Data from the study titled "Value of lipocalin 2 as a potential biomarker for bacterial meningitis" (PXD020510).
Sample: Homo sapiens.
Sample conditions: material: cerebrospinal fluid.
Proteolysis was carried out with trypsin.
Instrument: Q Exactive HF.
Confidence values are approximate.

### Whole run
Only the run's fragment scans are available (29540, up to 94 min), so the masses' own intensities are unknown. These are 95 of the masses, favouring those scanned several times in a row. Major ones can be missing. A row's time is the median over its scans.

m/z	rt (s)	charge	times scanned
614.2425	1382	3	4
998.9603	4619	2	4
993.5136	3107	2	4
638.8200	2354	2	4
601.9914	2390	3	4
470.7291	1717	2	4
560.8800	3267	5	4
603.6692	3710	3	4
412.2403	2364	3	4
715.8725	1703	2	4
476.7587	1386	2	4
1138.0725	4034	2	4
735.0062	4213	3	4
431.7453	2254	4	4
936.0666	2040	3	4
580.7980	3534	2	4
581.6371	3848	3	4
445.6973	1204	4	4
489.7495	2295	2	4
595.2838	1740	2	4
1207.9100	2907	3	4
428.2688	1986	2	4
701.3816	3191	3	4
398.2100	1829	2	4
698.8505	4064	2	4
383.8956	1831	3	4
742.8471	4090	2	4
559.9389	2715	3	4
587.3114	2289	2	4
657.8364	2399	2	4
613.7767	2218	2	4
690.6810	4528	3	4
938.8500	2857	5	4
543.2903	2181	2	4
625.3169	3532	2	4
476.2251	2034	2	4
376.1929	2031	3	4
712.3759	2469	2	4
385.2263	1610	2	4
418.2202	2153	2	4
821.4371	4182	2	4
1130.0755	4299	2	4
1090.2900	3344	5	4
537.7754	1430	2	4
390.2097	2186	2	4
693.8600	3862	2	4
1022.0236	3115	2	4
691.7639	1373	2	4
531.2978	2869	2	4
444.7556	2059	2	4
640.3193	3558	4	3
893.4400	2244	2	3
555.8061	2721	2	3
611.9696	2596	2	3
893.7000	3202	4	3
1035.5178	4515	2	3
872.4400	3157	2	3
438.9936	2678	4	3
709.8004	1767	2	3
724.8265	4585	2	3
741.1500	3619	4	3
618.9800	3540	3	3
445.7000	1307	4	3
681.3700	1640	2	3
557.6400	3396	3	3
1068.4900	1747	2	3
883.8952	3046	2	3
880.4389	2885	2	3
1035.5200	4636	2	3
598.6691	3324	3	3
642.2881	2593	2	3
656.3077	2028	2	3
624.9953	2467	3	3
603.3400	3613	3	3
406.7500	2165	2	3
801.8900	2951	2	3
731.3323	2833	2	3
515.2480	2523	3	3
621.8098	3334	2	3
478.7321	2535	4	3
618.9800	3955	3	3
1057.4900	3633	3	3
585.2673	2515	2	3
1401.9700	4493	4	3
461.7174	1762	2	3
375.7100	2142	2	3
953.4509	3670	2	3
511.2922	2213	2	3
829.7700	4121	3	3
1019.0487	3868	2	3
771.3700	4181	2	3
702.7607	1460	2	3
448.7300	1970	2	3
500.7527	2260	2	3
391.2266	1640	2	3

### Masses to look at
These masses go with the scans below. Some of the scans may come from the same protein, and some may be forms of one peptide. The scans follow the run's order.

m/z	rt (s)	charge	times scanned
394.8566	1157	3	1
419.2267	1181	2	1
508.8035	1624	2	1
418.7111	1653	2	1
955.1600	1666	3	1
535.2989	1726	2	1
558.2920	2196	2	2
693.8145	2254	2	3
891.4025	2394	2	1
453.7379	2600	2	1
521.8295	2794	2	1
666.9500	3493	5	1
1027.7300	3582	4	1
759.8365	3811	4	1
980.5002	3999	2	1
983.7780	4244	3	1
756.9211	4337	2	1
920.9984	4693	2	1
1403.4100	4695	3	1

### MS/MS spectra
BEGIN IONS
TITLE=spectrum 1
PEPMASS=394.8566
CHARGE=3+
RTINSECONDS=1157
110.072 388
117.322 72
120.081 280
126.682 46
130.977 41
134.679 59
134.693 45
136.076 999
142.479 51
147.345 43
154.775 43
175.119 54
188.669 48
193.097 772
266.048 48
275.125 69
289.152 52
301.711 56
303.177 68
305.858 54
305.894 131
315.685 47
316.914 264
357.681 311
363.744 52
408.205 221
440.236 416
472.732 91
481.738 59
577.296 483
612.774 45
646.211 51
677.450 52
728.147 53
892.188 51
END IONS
Match: GYFTHHHQR [high]
Source protein: ADAM DEC1 (ADAMDEC1, O15204)
Matched peaks:
136.076,immonium Y
193.097,a(2)
577.296,y(4)
440.236,y(3)
110.072,immonium H
357.681,y(5)(2+)
120.081,immonium F
408.205,y(6)(2+)
472.732,y(7)-18(2+)
275.125,int. HH
303.177,y(2)
481.738,y(7)(2+)
175.119,y(1)
289.152,y(4)(2+)

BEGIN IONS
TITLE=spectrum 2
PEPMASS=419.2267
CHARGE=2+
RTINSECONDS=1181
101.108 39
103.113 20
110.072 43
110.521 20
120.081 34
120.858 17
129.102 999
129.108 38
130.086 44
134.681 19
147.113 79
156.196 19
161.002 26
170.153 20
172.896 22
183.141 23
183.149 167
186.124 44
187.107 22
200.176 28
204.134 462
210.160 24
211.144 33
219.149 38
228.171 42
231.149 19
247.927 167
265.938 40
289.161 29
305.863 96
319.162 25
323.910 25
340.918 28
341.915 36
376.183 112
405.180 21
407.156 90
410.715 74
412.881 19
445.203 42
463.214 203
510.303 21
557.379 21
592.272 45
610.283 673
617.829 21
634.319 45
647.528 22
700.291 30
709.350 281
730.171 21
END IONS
Match: KVFSGDGK [high]
Source protein: Complement component C7 (C7, P10643)
Matched peaks:
129.102,y(1)-18
610.283,y(6)
204.134,y(2)
709.350,y(7)
463.214,y(5)
376.183,y(4)
407.156,int. FSGD
147.113,y(1)
410.715,p-17(2+)
634.319,b(6)
592.272,y(6)-18
130.086,y(1)-17
186.124,y(2)-18
228.171,b(2)
445.203,y(5)-18
101.108,a(1)
120.081,immonium F
211.144,b(2)-17
200.176,a(2)
319.162,y(3)
210.160,b(2)-18
187.107,y(2)-17

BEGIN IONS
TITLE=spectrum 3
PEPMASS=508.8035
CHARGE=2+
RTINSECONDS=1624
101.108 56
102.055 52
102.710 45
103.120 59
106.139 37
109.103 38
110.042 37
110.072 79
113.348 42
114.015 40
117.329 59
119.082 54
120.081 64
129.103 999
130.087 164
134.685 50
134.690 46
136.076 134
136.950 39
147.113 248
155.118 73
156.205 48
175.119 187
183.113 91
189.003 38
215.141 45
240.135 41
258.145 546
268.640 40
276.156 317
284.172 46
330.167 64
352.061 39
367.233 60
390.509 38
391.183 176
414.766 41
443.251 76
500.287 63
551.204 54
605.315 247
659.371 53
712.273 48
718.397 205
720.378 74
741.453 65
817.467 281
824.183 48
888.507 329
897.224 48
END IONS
Match: KAVLTIDEK [high]
Source protein: Alpha-1-antitrypsin (SERPINA1, P01009)
Matched peaks:
129.103,y(1)-18
258.145,y(2)-18
888.507,y(8)
276.156,y(2)
817.467,y(7)
147.113,y(1)
605.315,y(5)
718.397,y(6)
391.183,y(3)
130.087,y(1)-17
183.113,b(2)-17
443.251,int. LTID
741.453,b(7)
330.167,int. TID
500.287,p-17(2+)
101.108,a(1)
102.055,immonium E
215.141,int. LT

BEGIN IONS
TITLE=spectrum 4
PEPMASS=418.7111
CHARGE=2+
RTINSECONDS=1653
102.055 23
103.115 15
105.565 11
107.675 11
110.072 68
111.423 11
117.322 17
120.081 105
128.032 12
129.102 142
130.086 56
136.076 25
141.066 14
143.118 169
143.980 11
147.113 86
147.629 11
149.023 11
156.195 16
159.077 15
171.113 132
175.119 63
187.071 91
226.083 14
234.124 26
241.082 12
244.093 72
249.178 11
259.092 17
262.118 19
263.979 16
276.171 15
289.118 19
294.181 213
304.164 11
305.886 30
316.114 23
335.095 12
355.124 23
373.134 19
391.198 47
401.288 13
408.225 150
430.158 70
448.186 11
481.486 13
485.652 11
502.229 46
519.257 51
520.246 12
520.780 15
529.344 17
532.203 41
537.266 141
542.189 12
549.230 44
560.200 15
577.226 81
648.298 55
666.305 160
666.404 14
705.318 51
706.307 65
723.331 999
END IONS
Match: LGEENFK [high]
Source protein: Albumin (ALB, P02768)
Matched peaks:
723.331,y(6)
294.181,y(2)
143.118,a(2)
666.305,y(5)
408.225,y(3)
129.102,y(1)-18
537.266,y(4)
171.113,b(2)
120.081,immonium F
187.071,int. GE
147.113,y(1)
244.093,int. EN
430.158,int. GEEN
706.307,y(6)-17
130.086,y(1)-17
648.298,y(5)-18
519.257,y(4)-18
705.318,y(6)-18
391.198,y(3)-17
234.124,int. NF-28
316.114,int. GEE
355.124,int. EEN-18
102.055,immonium E
262.118,int. NF
373.134,int. EEN
259.092,int. EE
276.171,y(2)-18
159.077,int. GE-28
226.083,int. EN-18
241.082,int. EE-18

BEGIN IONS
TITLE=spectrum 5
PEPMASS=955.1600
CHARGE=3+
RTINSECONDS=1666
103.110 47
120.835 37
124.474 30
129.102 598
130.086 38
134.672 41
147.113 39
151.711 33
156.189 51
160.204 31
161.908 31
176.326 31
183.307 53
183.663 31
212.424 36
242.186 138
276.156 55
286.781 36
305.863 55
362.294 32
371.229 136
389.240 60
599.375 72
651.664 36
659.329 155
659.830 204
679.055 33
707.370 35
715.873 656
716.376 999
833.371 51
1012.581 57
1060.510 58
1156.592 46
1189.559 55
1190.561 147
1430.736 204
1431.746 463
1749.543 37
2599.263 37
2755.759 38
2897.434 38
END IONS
Match: unassigned

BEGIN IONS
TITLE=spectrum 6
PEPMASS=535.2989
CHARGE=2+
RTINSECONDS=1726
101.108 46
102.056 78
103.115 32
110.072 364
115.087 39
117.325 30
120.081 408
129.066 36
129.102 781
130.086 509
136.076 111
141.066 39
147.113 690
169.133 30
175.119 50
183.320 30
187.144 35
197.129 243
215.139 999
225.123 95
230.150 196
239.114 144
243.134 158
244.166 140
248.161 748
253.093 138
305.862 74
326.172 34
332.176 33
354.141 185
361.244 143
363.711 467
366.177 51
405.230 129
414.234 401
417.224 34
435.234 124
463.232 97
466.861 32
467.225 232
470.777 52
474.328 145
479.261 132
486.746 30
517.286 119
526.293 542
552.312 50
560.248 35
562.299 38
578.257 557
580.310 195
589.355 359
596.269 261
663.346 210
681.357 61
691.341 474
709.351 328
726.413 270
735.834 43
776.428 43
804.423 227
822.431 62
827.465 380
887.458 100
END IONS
Match: ELTHDIITK [high]
Source protein: Alpha-1-antitrypsin (SERPINA1, P01009)
Matched peaks:
215.139,a(2)
129.102,y(1)-18
248.161,y(2)
147.113,y(1)
578.257,b(5)-18
526.293,p-18(2+)
130.086,y(1)-17
691.341,b(6)-18
363.711,y(6)(2+)
414.234,y(7)(2+)
827.465,y(7)
110.072,immonium H
589.355,y(5)
709.351,b(6)
726.413,y(6)
596.269,b(5)
467.225,int. LTHD
804.423,b(7)-18
230.150,y(2)-18
354.141,int. THD
243.134,b(2)
474.328,y(4)
239.114,int. TH
361.244,y(3)
253.093,int. HD
479.261,int. HDII
405.230,y(7)-18(2+)
463.232,b(4)-18
225.123,b(2)-18
102.056,a(1)
822.431,b(7)
681.357,a(6)
470.777,y(8)(2+)
366.177,int. HDI
101.108,immonium K
326.172,b(3)-18

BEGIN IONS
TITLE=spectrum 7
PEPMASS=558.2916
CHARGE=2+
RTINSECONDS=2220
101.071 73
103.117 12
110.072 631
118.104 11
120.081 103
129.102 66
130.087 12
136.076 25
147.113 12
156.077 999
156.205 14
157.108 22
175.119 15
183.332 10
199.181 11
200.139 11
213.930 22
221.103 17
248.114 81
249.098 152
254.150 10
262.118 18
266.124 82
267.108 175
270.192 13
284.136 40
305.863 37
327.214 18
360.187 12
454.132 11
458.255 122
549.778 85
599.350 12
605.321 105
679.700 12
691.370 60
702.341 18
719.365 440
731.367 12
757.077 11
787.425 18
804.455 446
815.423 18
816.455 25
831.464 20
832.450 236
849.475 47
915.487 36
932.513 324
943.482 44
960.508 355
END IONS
Match: RLGMFNIQH [high]
Source protein: Alpha-1-antitrypsin (SERPINA1, P01009)
Matched peaks:
156.077,y(1)
110.072,immonium H
804.455,a(7)
719.365,b(6)
960.508,b(8)
932.513,a(8)
832.450,b(7)
267.108,y(2)-17
458.255,b(4)
605.321,b(5)
120.081,immonium F
549.778,p-17(2+)
266.124,y(2)-18
101.071,immonium Q
691.370,a(6)
943.482,b(8)-17
284.136,y(2)
702.341,b(6)-17
815.423,b(7)-17
262.118,int. FN
327.214,b(3)
270.192,b(2)
360.187,b(6)(2+)

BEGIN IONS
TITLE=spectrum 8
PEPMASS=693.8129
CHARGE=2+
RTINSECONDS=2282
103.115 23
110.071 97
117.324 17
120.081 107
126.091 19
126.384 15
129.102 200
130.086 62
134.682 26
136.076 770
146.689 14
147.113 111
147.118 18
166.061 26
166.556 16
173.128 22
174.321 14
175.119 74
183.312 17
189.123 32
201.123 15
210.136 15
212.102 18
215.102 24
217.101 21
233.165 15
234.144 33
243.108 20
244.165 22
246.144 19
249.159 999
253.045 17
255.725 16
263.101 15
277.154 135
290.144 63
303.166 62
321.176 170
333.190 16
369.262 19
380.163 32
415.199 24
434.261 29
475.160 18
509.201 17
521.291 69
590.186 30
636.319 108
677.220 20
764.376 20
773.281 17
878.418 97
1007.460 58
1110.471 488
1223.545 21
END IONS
Match: YICENQDSISSK [fairly high]
Source protein: Albumin (ALB, P02768)
Matched peaks:
249.159,a(2)
136.076,immonium Y
1110.471,y(10)
129.102,y(1)-18
321.176,y(3)
277.154,b(2)
147.113,y(1)
636.319,y(6)
878.418,y(8)
521.291,y(5)
303.166,y(3)-18
130.086,y(1)-17
1007.460,y(9)
234.144,y(2)
380.163,b(3)
434.261,y(4)
173.128,int. SI-28
1223.545,y(11)
217.101,int. IC
764.376,y(7)
243.108,int. NQ
475.160,int. CENQ
509.201,b(4)
201.123,int. SI

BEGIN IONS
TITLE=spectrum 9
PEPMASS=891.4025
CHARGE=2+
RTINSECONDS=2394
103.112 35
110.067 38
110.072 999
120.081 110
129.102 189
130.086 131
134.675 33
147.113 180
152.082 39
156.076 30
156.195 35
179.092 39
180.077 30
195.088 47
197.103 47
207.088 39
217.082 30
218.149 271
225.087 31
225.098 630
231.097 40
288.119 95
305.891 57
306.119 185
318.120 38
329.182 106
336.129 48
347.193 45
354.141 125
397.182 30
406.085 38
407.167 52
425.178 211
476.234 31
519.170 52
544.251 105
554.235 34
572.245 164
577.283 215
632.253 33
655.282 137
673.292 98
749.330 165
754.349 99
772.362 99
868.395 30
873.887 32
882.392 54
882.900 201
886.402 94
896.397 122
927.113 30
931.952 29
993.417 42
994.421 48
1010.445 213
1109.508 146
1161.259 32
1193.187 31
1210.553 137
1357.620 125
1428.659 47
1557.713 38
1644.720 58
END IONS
Match: HSEAFTVNFGDTEEAK [high]
Source protein: Alpha-1-antitrypsin (SERPINA1, P01009)
Matched peaks:
110.072,immonium H
225.098,b(2)
218.149,y(2)
577.283,y(5)
1010.445,y(9)
425.178,b(4)
129.102,y(1)-18
147.113,y(1)
749.330,y(7)
572.245,b(5)
1109.508,y(10)
655.282,b(6)-18
1210.553,y(11)
130.086,y(1)-17
1357.620,y(12)
354.141,b(3)
896.397,y(8)
120.081,immonium F
329.182,y(3)-18
544.251,a(5)
754.349,b(7)-18
772.362,b(7)
673.292,b(6)
288.119,int. SEA
886.402,b(8)
1644.720,y(15)
882.392,p-18(2+)
407.167,b(4)-18
994.421,y(9)-17 M+1
336.129,b(3)-18
1428.659,y(13)
197.103,a(2)
347.193,y(3)
993.417,y(9)-17
231.097,int. TE
207.088,b(2)-18
1557.713,y(14)
554.235,b(5)-18
476.234,y(4)
397.182,a(4)
868.395,b(8)-18
217.082,int. SE

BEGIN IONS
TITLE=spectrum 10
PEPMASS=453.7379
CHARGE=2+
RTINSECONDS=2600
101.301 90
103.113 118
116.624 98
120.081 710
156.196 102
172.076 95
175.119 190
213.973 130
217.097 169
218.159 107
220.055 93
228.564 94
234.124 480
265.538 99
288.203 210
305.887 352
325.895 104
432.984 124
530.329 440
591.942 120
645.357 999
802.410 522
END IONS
Match: NFDEILR [medium]
Source protein: Peroxiredoxin-6 (PRDX6, P30041), if the peptide is right
Matched peaks:
645.357,y(5)
120.081,immonium F
234.124,a(2)
530.329,y(4)
288.203,y(2)
175.119,y(1)

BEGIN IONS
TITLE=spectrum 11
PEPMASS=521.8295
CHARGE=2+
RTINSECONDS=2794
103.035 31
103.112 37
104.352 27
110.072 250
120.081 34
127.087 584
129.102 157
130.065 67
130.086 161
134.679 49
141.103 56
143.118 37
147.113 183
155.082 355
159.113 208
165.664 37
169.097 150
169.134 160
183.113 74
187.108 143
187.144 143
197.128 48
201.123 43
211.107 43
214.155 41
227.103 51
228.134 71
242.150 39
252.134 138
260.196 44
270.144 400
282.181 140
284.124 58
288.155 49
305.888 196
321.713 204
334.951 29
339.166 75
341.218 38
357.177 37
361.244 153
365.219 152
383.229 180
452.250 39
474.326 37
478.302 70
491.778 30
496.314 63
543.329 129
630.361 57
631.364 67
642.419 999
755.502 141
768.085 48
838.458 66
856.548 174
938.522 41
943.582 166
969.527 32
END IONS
Match: VSTLPAITLK [high]
Source protein: Cathepsin D (CTSD, P07339)
Matched peaks:
642.419,y(6)
270.144,b(3)-18
159.113,a(2)
321.713,y(6)(2+)
147.113,y(1)
383.229,b(4)-18
856.548,y(8)
943.582,y(9)
130.086,y(1)-17
129.102,y(1)-18
361.244,y(3)
169.097,b(2)-18
187.108,b(2)
755.502,y(7)
282.181,int. LPA
496.314,int. PAITL
288.155,b(3)
260.196,y(2)
474.326,y(4)
Probable co-eluting peptide: GPEVQLVAHSPWLK (3+), giving b(2) 155.082, b(3) 284.124, y(4) 543.329, y(5) 630.361, y(7) 838.458

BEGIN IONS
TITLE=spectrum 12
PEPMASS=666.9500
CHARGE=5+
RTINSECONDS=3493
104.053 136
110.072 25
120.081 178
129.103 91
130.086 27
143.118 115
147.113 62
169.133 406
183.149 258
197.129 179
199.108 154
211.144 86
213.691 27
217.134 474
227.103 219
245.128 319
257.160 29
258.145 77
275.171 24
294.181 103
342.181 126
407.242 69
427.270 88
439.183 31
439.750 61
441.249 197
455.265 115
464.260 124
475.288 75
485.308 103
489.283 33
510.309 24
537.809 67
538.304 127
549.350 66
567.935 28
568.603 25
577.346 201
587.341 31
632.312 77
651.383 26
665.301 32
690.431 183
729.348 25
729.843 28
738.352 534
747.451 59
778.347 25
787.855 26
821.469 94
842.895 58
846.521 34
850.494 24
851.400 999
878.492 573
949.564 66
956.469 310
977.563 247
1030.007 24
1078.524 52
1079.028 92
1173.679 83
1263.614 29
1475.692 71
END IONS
Match: AVVHGILMGVPVPFPIPEPDGCKSGINCP[+15.9949]IQK via the M+2 peak [medium]; alternatively AVVHGILMGVPVPFPIPEP[+15.9949]DGCKSGINCPIQK via the M+2 peak [very low]
Too few site-determining ions to place the modification firmly.
Source protein: NPC intracellular cholesterol transporter 2 (NPC2, P61916)
Matched peaks (best match):
851.400,y(16)(2+)
878.492,b(9)
738.352,y(14)(2+)
217.134,int. PF-28
169.133,int. VP-28
245.128,int. PF
956.469,y(18)(2+)
183.149,int. PI-28
977.563,b(10)
227.103,int. PE
577.346,b(6)
441.249,int. PVPF
690.431,b(7)
197.129,int. VP
120.081,immonium F
199.108,int. PE-28
104.053,immonium M
538.304,int. PVPFP
342.181,int. PFP
464.260,b(5)
143.118,a(2)
455.265,int. PFPI
294.181,int. PVP
821.469,b(8)
1079.028,y(20)(2+) M+1
129.103,y(1)-18
211.144,int. PI
1173.679,b(12)
632.312,y(12)(2+)
258.145,y(2)-17
1475.692,y(14)
407.242,b(4)
537.809,b(11)(2+)
949.564,a(10)
549.350,a(6)
147.113,y(1)
439.750,b(9)(2+)
842.895,y(16)-17(2+)
1078.524,y(20)(2+)
489.283,b(10)(2+)
587.341,b(12)(2+)
439.183,int. PEPD
257.160,y(2)-18
1263.614,y(12)
729.843,y(14)-17(2+)
567.935,y(16)(3+)
130.086,y(1)-17
651.383,int. PVPFPI
729.348,y(14)-18(2+)
110.072,immonium H
850.494,a(9)
275.171,y(2)
1030.007,y(19)(2+)

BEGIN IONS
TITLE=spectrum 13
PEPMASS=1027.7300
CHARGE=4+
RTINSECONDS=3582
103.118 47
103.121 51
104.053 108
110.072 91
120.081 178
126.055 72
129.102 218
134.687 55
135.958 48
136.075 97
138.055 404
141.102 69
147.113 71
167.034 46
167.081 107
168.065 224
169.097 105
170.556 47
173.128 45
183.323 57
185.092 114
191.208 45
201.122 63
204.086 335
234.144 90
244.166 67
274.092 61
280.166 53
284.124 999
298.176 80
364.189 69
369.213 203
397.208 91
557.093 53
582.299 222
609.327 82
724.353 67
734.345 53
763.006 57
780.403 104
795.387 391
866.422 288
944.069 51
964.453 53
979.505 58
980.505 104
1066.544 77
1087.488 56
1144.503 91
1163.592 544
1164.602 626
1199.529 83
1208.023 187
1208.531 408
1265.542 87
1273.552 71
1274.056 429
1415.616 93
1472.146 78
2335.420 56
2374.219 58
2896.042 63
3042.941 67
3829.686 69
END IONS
Match: ECCEKPLLEKSHCIAEVENDEM[+15.9949]PADLPSLAADFVESK via the M+2 peak [low]; alternatively ECCEKP[+15.9949]LLEKSHCIAEVENDEMPADLPSLAADFVESK via the M+2 peak [very low]; alternatively ECCEKPLLEKSH[+15.9949]CIAEVENDEMPADLPSLAADFVESK via the M+2 peak [very low]
Too few site-determining ions to place the modification firmly.
Source protein: Albumin (ALB, P02768)
Matched peaks (best match):
284.124,int. PAD
1164.602,y(11) M+1
1163.592,y(11)
1274.056,b(22)(2+)
795.387,y(7)
866.422,y(8)
582.299,y(11)(2+)
129.102,y(1)-18
369.213,int. PSLA
120.081,immonium F
104.053,immonium M
780.403,y(15)(2+)
980.505,y(9) M+1
1415.616,b(25)(2+)
397.208,int. PADL
110.072,immonium H
234.144,y(2)
1265.542,b(22)-17(2+)
609.327,y(5)
298.176,int. LPS
1472.146,b(26)(2+)
1066.544,y(10)
147.113,y(1)
724.353,y(6)
979.505,y(9)
280.166,int. LPS-18
944.069,b(25)(3+)

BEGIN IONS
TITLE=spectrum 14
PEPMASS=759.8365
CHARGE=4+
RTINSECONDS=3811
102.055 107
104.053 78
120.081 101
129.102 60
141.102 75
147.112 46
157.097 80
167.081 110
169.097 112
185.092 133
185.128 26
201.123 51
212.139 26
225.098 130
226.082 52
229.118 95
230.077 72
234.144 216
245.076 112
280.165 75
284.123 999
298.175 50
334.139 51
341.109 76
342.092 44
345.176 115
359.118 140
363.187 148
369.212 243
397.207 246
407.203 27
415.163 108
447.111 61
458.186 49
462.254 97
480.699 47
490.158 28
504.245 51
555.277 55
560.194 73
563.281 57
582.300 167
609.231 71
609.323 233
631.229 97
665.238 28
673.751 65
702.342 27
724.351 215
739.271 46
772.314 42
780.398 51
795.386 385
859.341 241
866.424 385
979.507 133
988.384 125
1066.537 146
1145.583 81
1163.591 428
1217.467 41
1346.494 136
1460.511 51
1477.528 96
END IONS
Match: SHC[+119.0041]IAEVENDEMPADLPSLAADFVESK [low]
Source protein: Albumin (ALB, P02768), if the peptide is right
Matched peaks:
284.123,int. PAD
1163.591,y(11)
795.386,y(7)
866.424,y(8)
397.207,int. PADL
369.212,int. PSLA
859.341,b(7)
609.323,y(5)
234.144,y(2)
724.351,y(6)
582.300,y(11)(2+)
363.187,y(3)
1066.537,y(10)
359.118,int. END
1346.494,b(11)
979.507,y(9)
185.092,int. PS
225.098,b(2)
988.384,b(8)
345.176,y(3)-18
245.076,int. DE
169.097,int. PA
167.081,int. PS-18
415.163,int. MPAD
102.055,immonium E
120.081,immonium F
631.229,b(5)
462.254,y(4)
1477.528,b(12)
229.118,int. EV
1145.583,y(11)-18
157.097,int. PS-28
104.053,immonium M
341.109,int. END-18
280.165,int. LPS-18
141.102,int. PA-28
560.194,b(4)
230.077,int. ND
609.231,b(10)(2+)
673.751,b(11)(2+)
447.111,b(3)
129.102,y(1)-18
555.277,int. PSLAAD
201.123,int. SL
780.398,y(15)(2+)
1460.511,b(12)-17
334.139,int. ADF
298.175,int. LPS
458.186,int. VEND
147.112,y(1)
739.271,b(12)(2+)
490.158,int. NDEM
665.238,b(11)-17(2+)
185.128,int. IA

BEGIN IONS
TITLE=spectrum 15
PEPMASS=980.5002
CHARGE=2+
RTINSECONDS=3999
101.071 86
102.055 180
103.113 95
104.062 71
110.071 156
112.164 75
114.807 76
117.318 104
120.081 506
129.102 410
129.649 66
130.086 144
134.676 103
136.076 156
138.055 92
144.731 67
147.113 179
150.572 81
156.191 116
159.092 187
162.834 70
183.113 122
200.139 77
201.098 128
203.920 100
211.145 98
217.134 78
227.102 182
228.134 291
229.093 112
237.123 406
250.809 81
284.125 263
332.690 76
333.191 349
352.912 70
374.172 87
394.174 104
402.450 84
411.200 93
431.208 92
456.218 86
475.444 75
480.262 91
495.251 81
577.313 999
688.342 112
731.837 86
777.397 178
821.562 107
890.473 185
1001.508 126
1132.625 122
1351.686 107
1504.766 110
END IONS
Match: INNNPEFLQLAEPFWK [high]
Source protein: Complement component C7 (C7, P10643)
Matched peaks:
577.313,y(4)
120.081,immonium F
129.102,y(1)-18
333.191,y(2)
228.134,b(2)
159.092,immonium W
890.473,y(7)
227.102,int. PE
102.055,immonium E
147.113,y(1)
777.397,y(6)
130.086,y(1)-17
201.098,int. NN-28
1001.508,y(8)-17
229.093,int. NN
688.342,y(5)-18
1504.766,y(12)
431.208,int. PFW
480.262,y(3)
374.172,int. PEF
456.218,b(4)
101.071,immonium Q
200.139,a(2)

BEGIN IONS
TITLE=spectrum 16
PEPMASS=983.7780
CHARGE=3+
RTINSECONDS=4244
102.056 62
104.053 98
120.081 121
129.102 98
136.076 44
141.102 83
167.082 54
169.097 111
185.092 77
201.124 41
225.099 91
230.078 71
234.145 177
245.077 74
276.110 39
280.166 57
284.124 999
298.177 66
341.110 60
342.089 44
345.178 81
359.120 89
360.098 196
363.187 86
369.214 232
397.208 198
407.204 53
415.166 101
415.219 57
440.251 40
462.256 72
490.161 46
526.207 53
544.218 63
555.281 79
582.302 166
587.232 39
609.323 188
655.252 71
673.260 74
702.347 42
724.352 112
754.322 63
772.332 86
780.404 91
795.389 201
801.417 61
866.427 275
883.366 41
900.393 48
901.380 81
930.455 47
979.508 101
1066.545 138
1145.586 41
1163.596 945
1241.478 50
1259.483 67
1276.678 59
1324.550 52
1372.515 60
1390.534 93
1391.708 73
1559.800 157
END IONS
Match: SHC[+31.9898]IAEVENDEMPADLPSLAADFVESK [low]
Source protein: Albumin (ALB, P02768), if the peptide is right
Matched peaks:
284.124,int. PAD
1163.596,y(11)
866.427,y(8)
369.214,int. PSLA
795.389,y(7)
397.208,int. PADL
360.098,b(3)
609.323,y(5)
234.145,y(2)
582.302,y(11)(2+)
1559.800,y(15)
1066.545,y(10)
120.081,immonium F
724.352,y(6)
169.097,int. PA
415.166,int. MPAD
979.508,y(9)
129.102,y(1)-18
104.053,immonium M
1390.534,b(12)
225.099,b(2)
780.404,y(15)(2+)
359.120,int. END
363.187,y(3)
772.332,b(7)
141.102,int. PA-28
345.178,y(3)-18
901.380,b(8)
555.281,int. PSLAAD
185.092,int. PS
673.260,b(6)
245.077,int. DE
1391.708,y(13)
462.256,y(4)
655.252,b(6)-18
230.078,int. ND
1259.483,b(11)
298.177,int. LPS
754.322,b(7)-18
544.218,b(5)
102.056,immonium E
341.110,int. END-18
1372.515,b(12)-18
1276.678,y(12)
280.166,int. LPS-18
167.082,int. PS-18
526.207,b(5)-18
1241.478,b(11)-18
490.161,int. NDEM
342.089,b(3)-18
201.124,int. SL
883.366,b(8)-18
1145.586,y(11)-18
440.251,int. PSLAA

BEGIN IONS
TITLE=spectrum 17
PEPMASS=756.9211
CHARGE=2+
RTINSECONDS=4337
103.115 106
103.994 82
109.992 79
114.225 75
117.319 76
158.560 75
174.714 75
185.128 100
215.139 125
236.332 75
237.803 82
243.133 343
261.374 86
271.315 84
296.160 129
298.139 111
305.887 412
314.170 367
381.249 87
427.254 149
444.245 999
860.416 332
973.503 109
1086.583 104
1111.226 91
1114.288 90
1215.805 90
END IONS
Match: ELAILLGMLDPAEK [fairly high]
Source protein: Peroxiredoxin-6 (PRDX6, P30041)
Matched peaks:
444.245,y(4)
314.170,b(3)
243.133,b(2)
860.416,y(8)
427.254,b(4)
296.160,b(3)-18
215.139,a(2)
298.139,int. PAE
973.503,y(9)
1086.583,y(10)
185.128,int. LA

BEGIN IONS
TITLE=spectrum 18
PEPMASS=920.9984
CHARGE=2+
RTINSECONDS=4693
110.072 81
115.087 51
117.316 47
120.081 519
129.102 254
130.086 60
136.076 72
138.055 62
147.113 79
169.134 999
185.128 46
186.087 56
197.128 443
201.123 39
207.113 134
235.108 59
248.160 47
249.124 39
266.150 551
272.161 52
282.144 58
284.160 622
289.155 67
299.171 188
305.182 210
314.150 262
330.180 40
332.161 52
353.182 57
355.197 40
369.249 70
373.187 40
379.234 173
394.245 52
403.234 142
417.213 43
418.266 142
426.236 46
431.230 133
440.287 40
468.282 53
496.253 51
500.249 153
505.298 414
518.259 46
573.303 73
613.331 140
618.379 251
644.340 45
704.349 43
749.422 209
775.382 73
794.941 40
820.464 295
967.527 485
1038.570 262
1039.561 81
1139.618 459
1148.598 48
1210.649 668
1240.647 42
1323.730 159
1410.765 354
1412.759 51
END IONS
Match: FSPVSIATAFAMLSLGTK [high]
Source protein: Alpha-1-antitrypsin (SERPINA1, P01009)
Matched peaks:
169.134,int. PV-28
1210.649,y(12)
284.160,int. SPV
266.150,int. SPV-18
120.081,immonium F
967.527,y(9)
1139.618,y(11)
197.128,int. PV
505.298,y(5)
1410.765,y(14)
820.464,y(8)
314.150,b(3)-18
1038.570,y(10)
129.102,y(1)-18
618.379,y(6)
305.182,y(3)
749.422,y(7)
1323.730,y(13)
500.249,b(5)-18
418.266,y(4)
403.234,a(4)
613.331,b(6)-18
207.113,a(2)
431.230,b(4)
147.113,y(1)
130.086,y(1)-17
235.108,b(2)
468.282,int. PVSIA
332.161,b(3)
272.161,int. SIA
248.160,y(2)
518.259,b(5)
185.128,int. IA
794.941,y(16)-18(2+)
201.123,int. SI

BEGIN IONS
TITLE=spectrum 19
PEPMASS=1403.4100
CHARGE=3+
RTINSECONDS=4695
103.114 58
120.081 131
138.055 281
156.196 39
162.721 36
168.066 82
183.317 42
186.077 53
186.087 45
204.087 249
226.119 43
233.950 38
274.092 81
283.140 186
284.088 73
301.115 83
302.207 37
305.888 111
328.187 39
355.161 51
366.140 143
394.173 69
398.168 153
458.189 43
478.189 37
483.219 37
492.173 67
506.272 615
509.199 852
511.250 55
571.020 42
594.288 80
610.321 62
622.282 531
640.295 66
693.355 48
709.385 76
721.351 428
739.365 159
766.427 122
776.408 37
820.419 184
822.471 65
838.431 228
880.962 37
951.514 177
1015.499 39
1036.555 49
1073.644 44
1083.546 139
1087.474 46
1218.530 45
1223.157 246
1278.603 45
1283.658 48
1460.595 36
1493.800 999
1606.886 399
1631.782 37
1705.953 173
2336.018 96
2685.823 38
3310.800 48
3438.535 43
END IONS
Match: not identified

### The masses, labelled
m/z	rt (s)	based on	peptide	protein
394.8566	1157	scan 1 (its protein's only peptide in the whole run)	GYFTHHHQR	ADAMDEC1 (rests on one peptide)
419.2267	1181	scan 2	KVFSGDGK	C7
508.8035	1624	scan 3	KAVLTIDEK	SERPINA1
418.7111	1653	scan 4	LGEENFK	ALB
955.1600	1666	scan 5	unassigned	-
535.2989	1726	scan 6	ELTHDIITK	SERPINA1
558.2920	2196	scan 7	RLGMFNIQH	SERPINA1
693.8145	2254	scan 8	YICENQDSISSK	ALB
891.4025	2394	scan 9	HSEAFTVNFGDTEEAK	SERPINA1
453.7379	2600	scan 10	NFDEILR (uncertain)	PRDX6, if the peptide is right
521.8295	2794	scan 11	VSTLPAITLK	CTSD
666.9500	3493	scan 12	AVVHGILMGVPVPFPIPEPDGCKSGINCP[+15.9949]IQK via the M+2 peak (site uncertain)	NPC2
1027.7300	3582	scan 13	ECCEKPLLEKSHCIAEVENDEM[+15.9949]PADLPSLAADFVESK via the M+2 peak (site uncertain)	ALB
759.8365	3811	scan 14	SHC[+119.0041]IAEVENDEMPADLPSLAADFVESK (only a guess)	ALB, if the peptide is right
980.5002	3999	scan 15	INNNPEFLQLAEPFWK	C7
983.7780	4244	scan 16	SHC[+31.9898]IAEVENDEMPADLPSLAADFVESK (only a guess)	ALB, if the peptide is right
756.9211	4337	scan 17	ELAILLGMLDPAEK	PRDX6
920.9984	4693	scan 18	FSPVSIATAFAMLSLGTK	SERPINA1
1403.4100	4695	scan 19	unassigned	-

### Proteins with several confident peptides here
- Scans 2 and 15: 2 peptides of Complement component C7 (C7, P10643). These scans cover residues 167-174 and 263-278 of its 843 residues.
- Scans 3, 6, 7, 9 and 18: 5 peptides of Alpha-1-antitrypsin (SERPINA1, P01009). These scans cover residues 76-93, 163-178, 247-255, 290-298 and 359-367 of its 418 residues.
- Scans 4, 8 and 13: 3 peptides of Albumin (ALB, P02768). These scans cover residues 38-44, 287-298 and 301-337 of its 609 residues. Scans 14 and 16 may belong here too.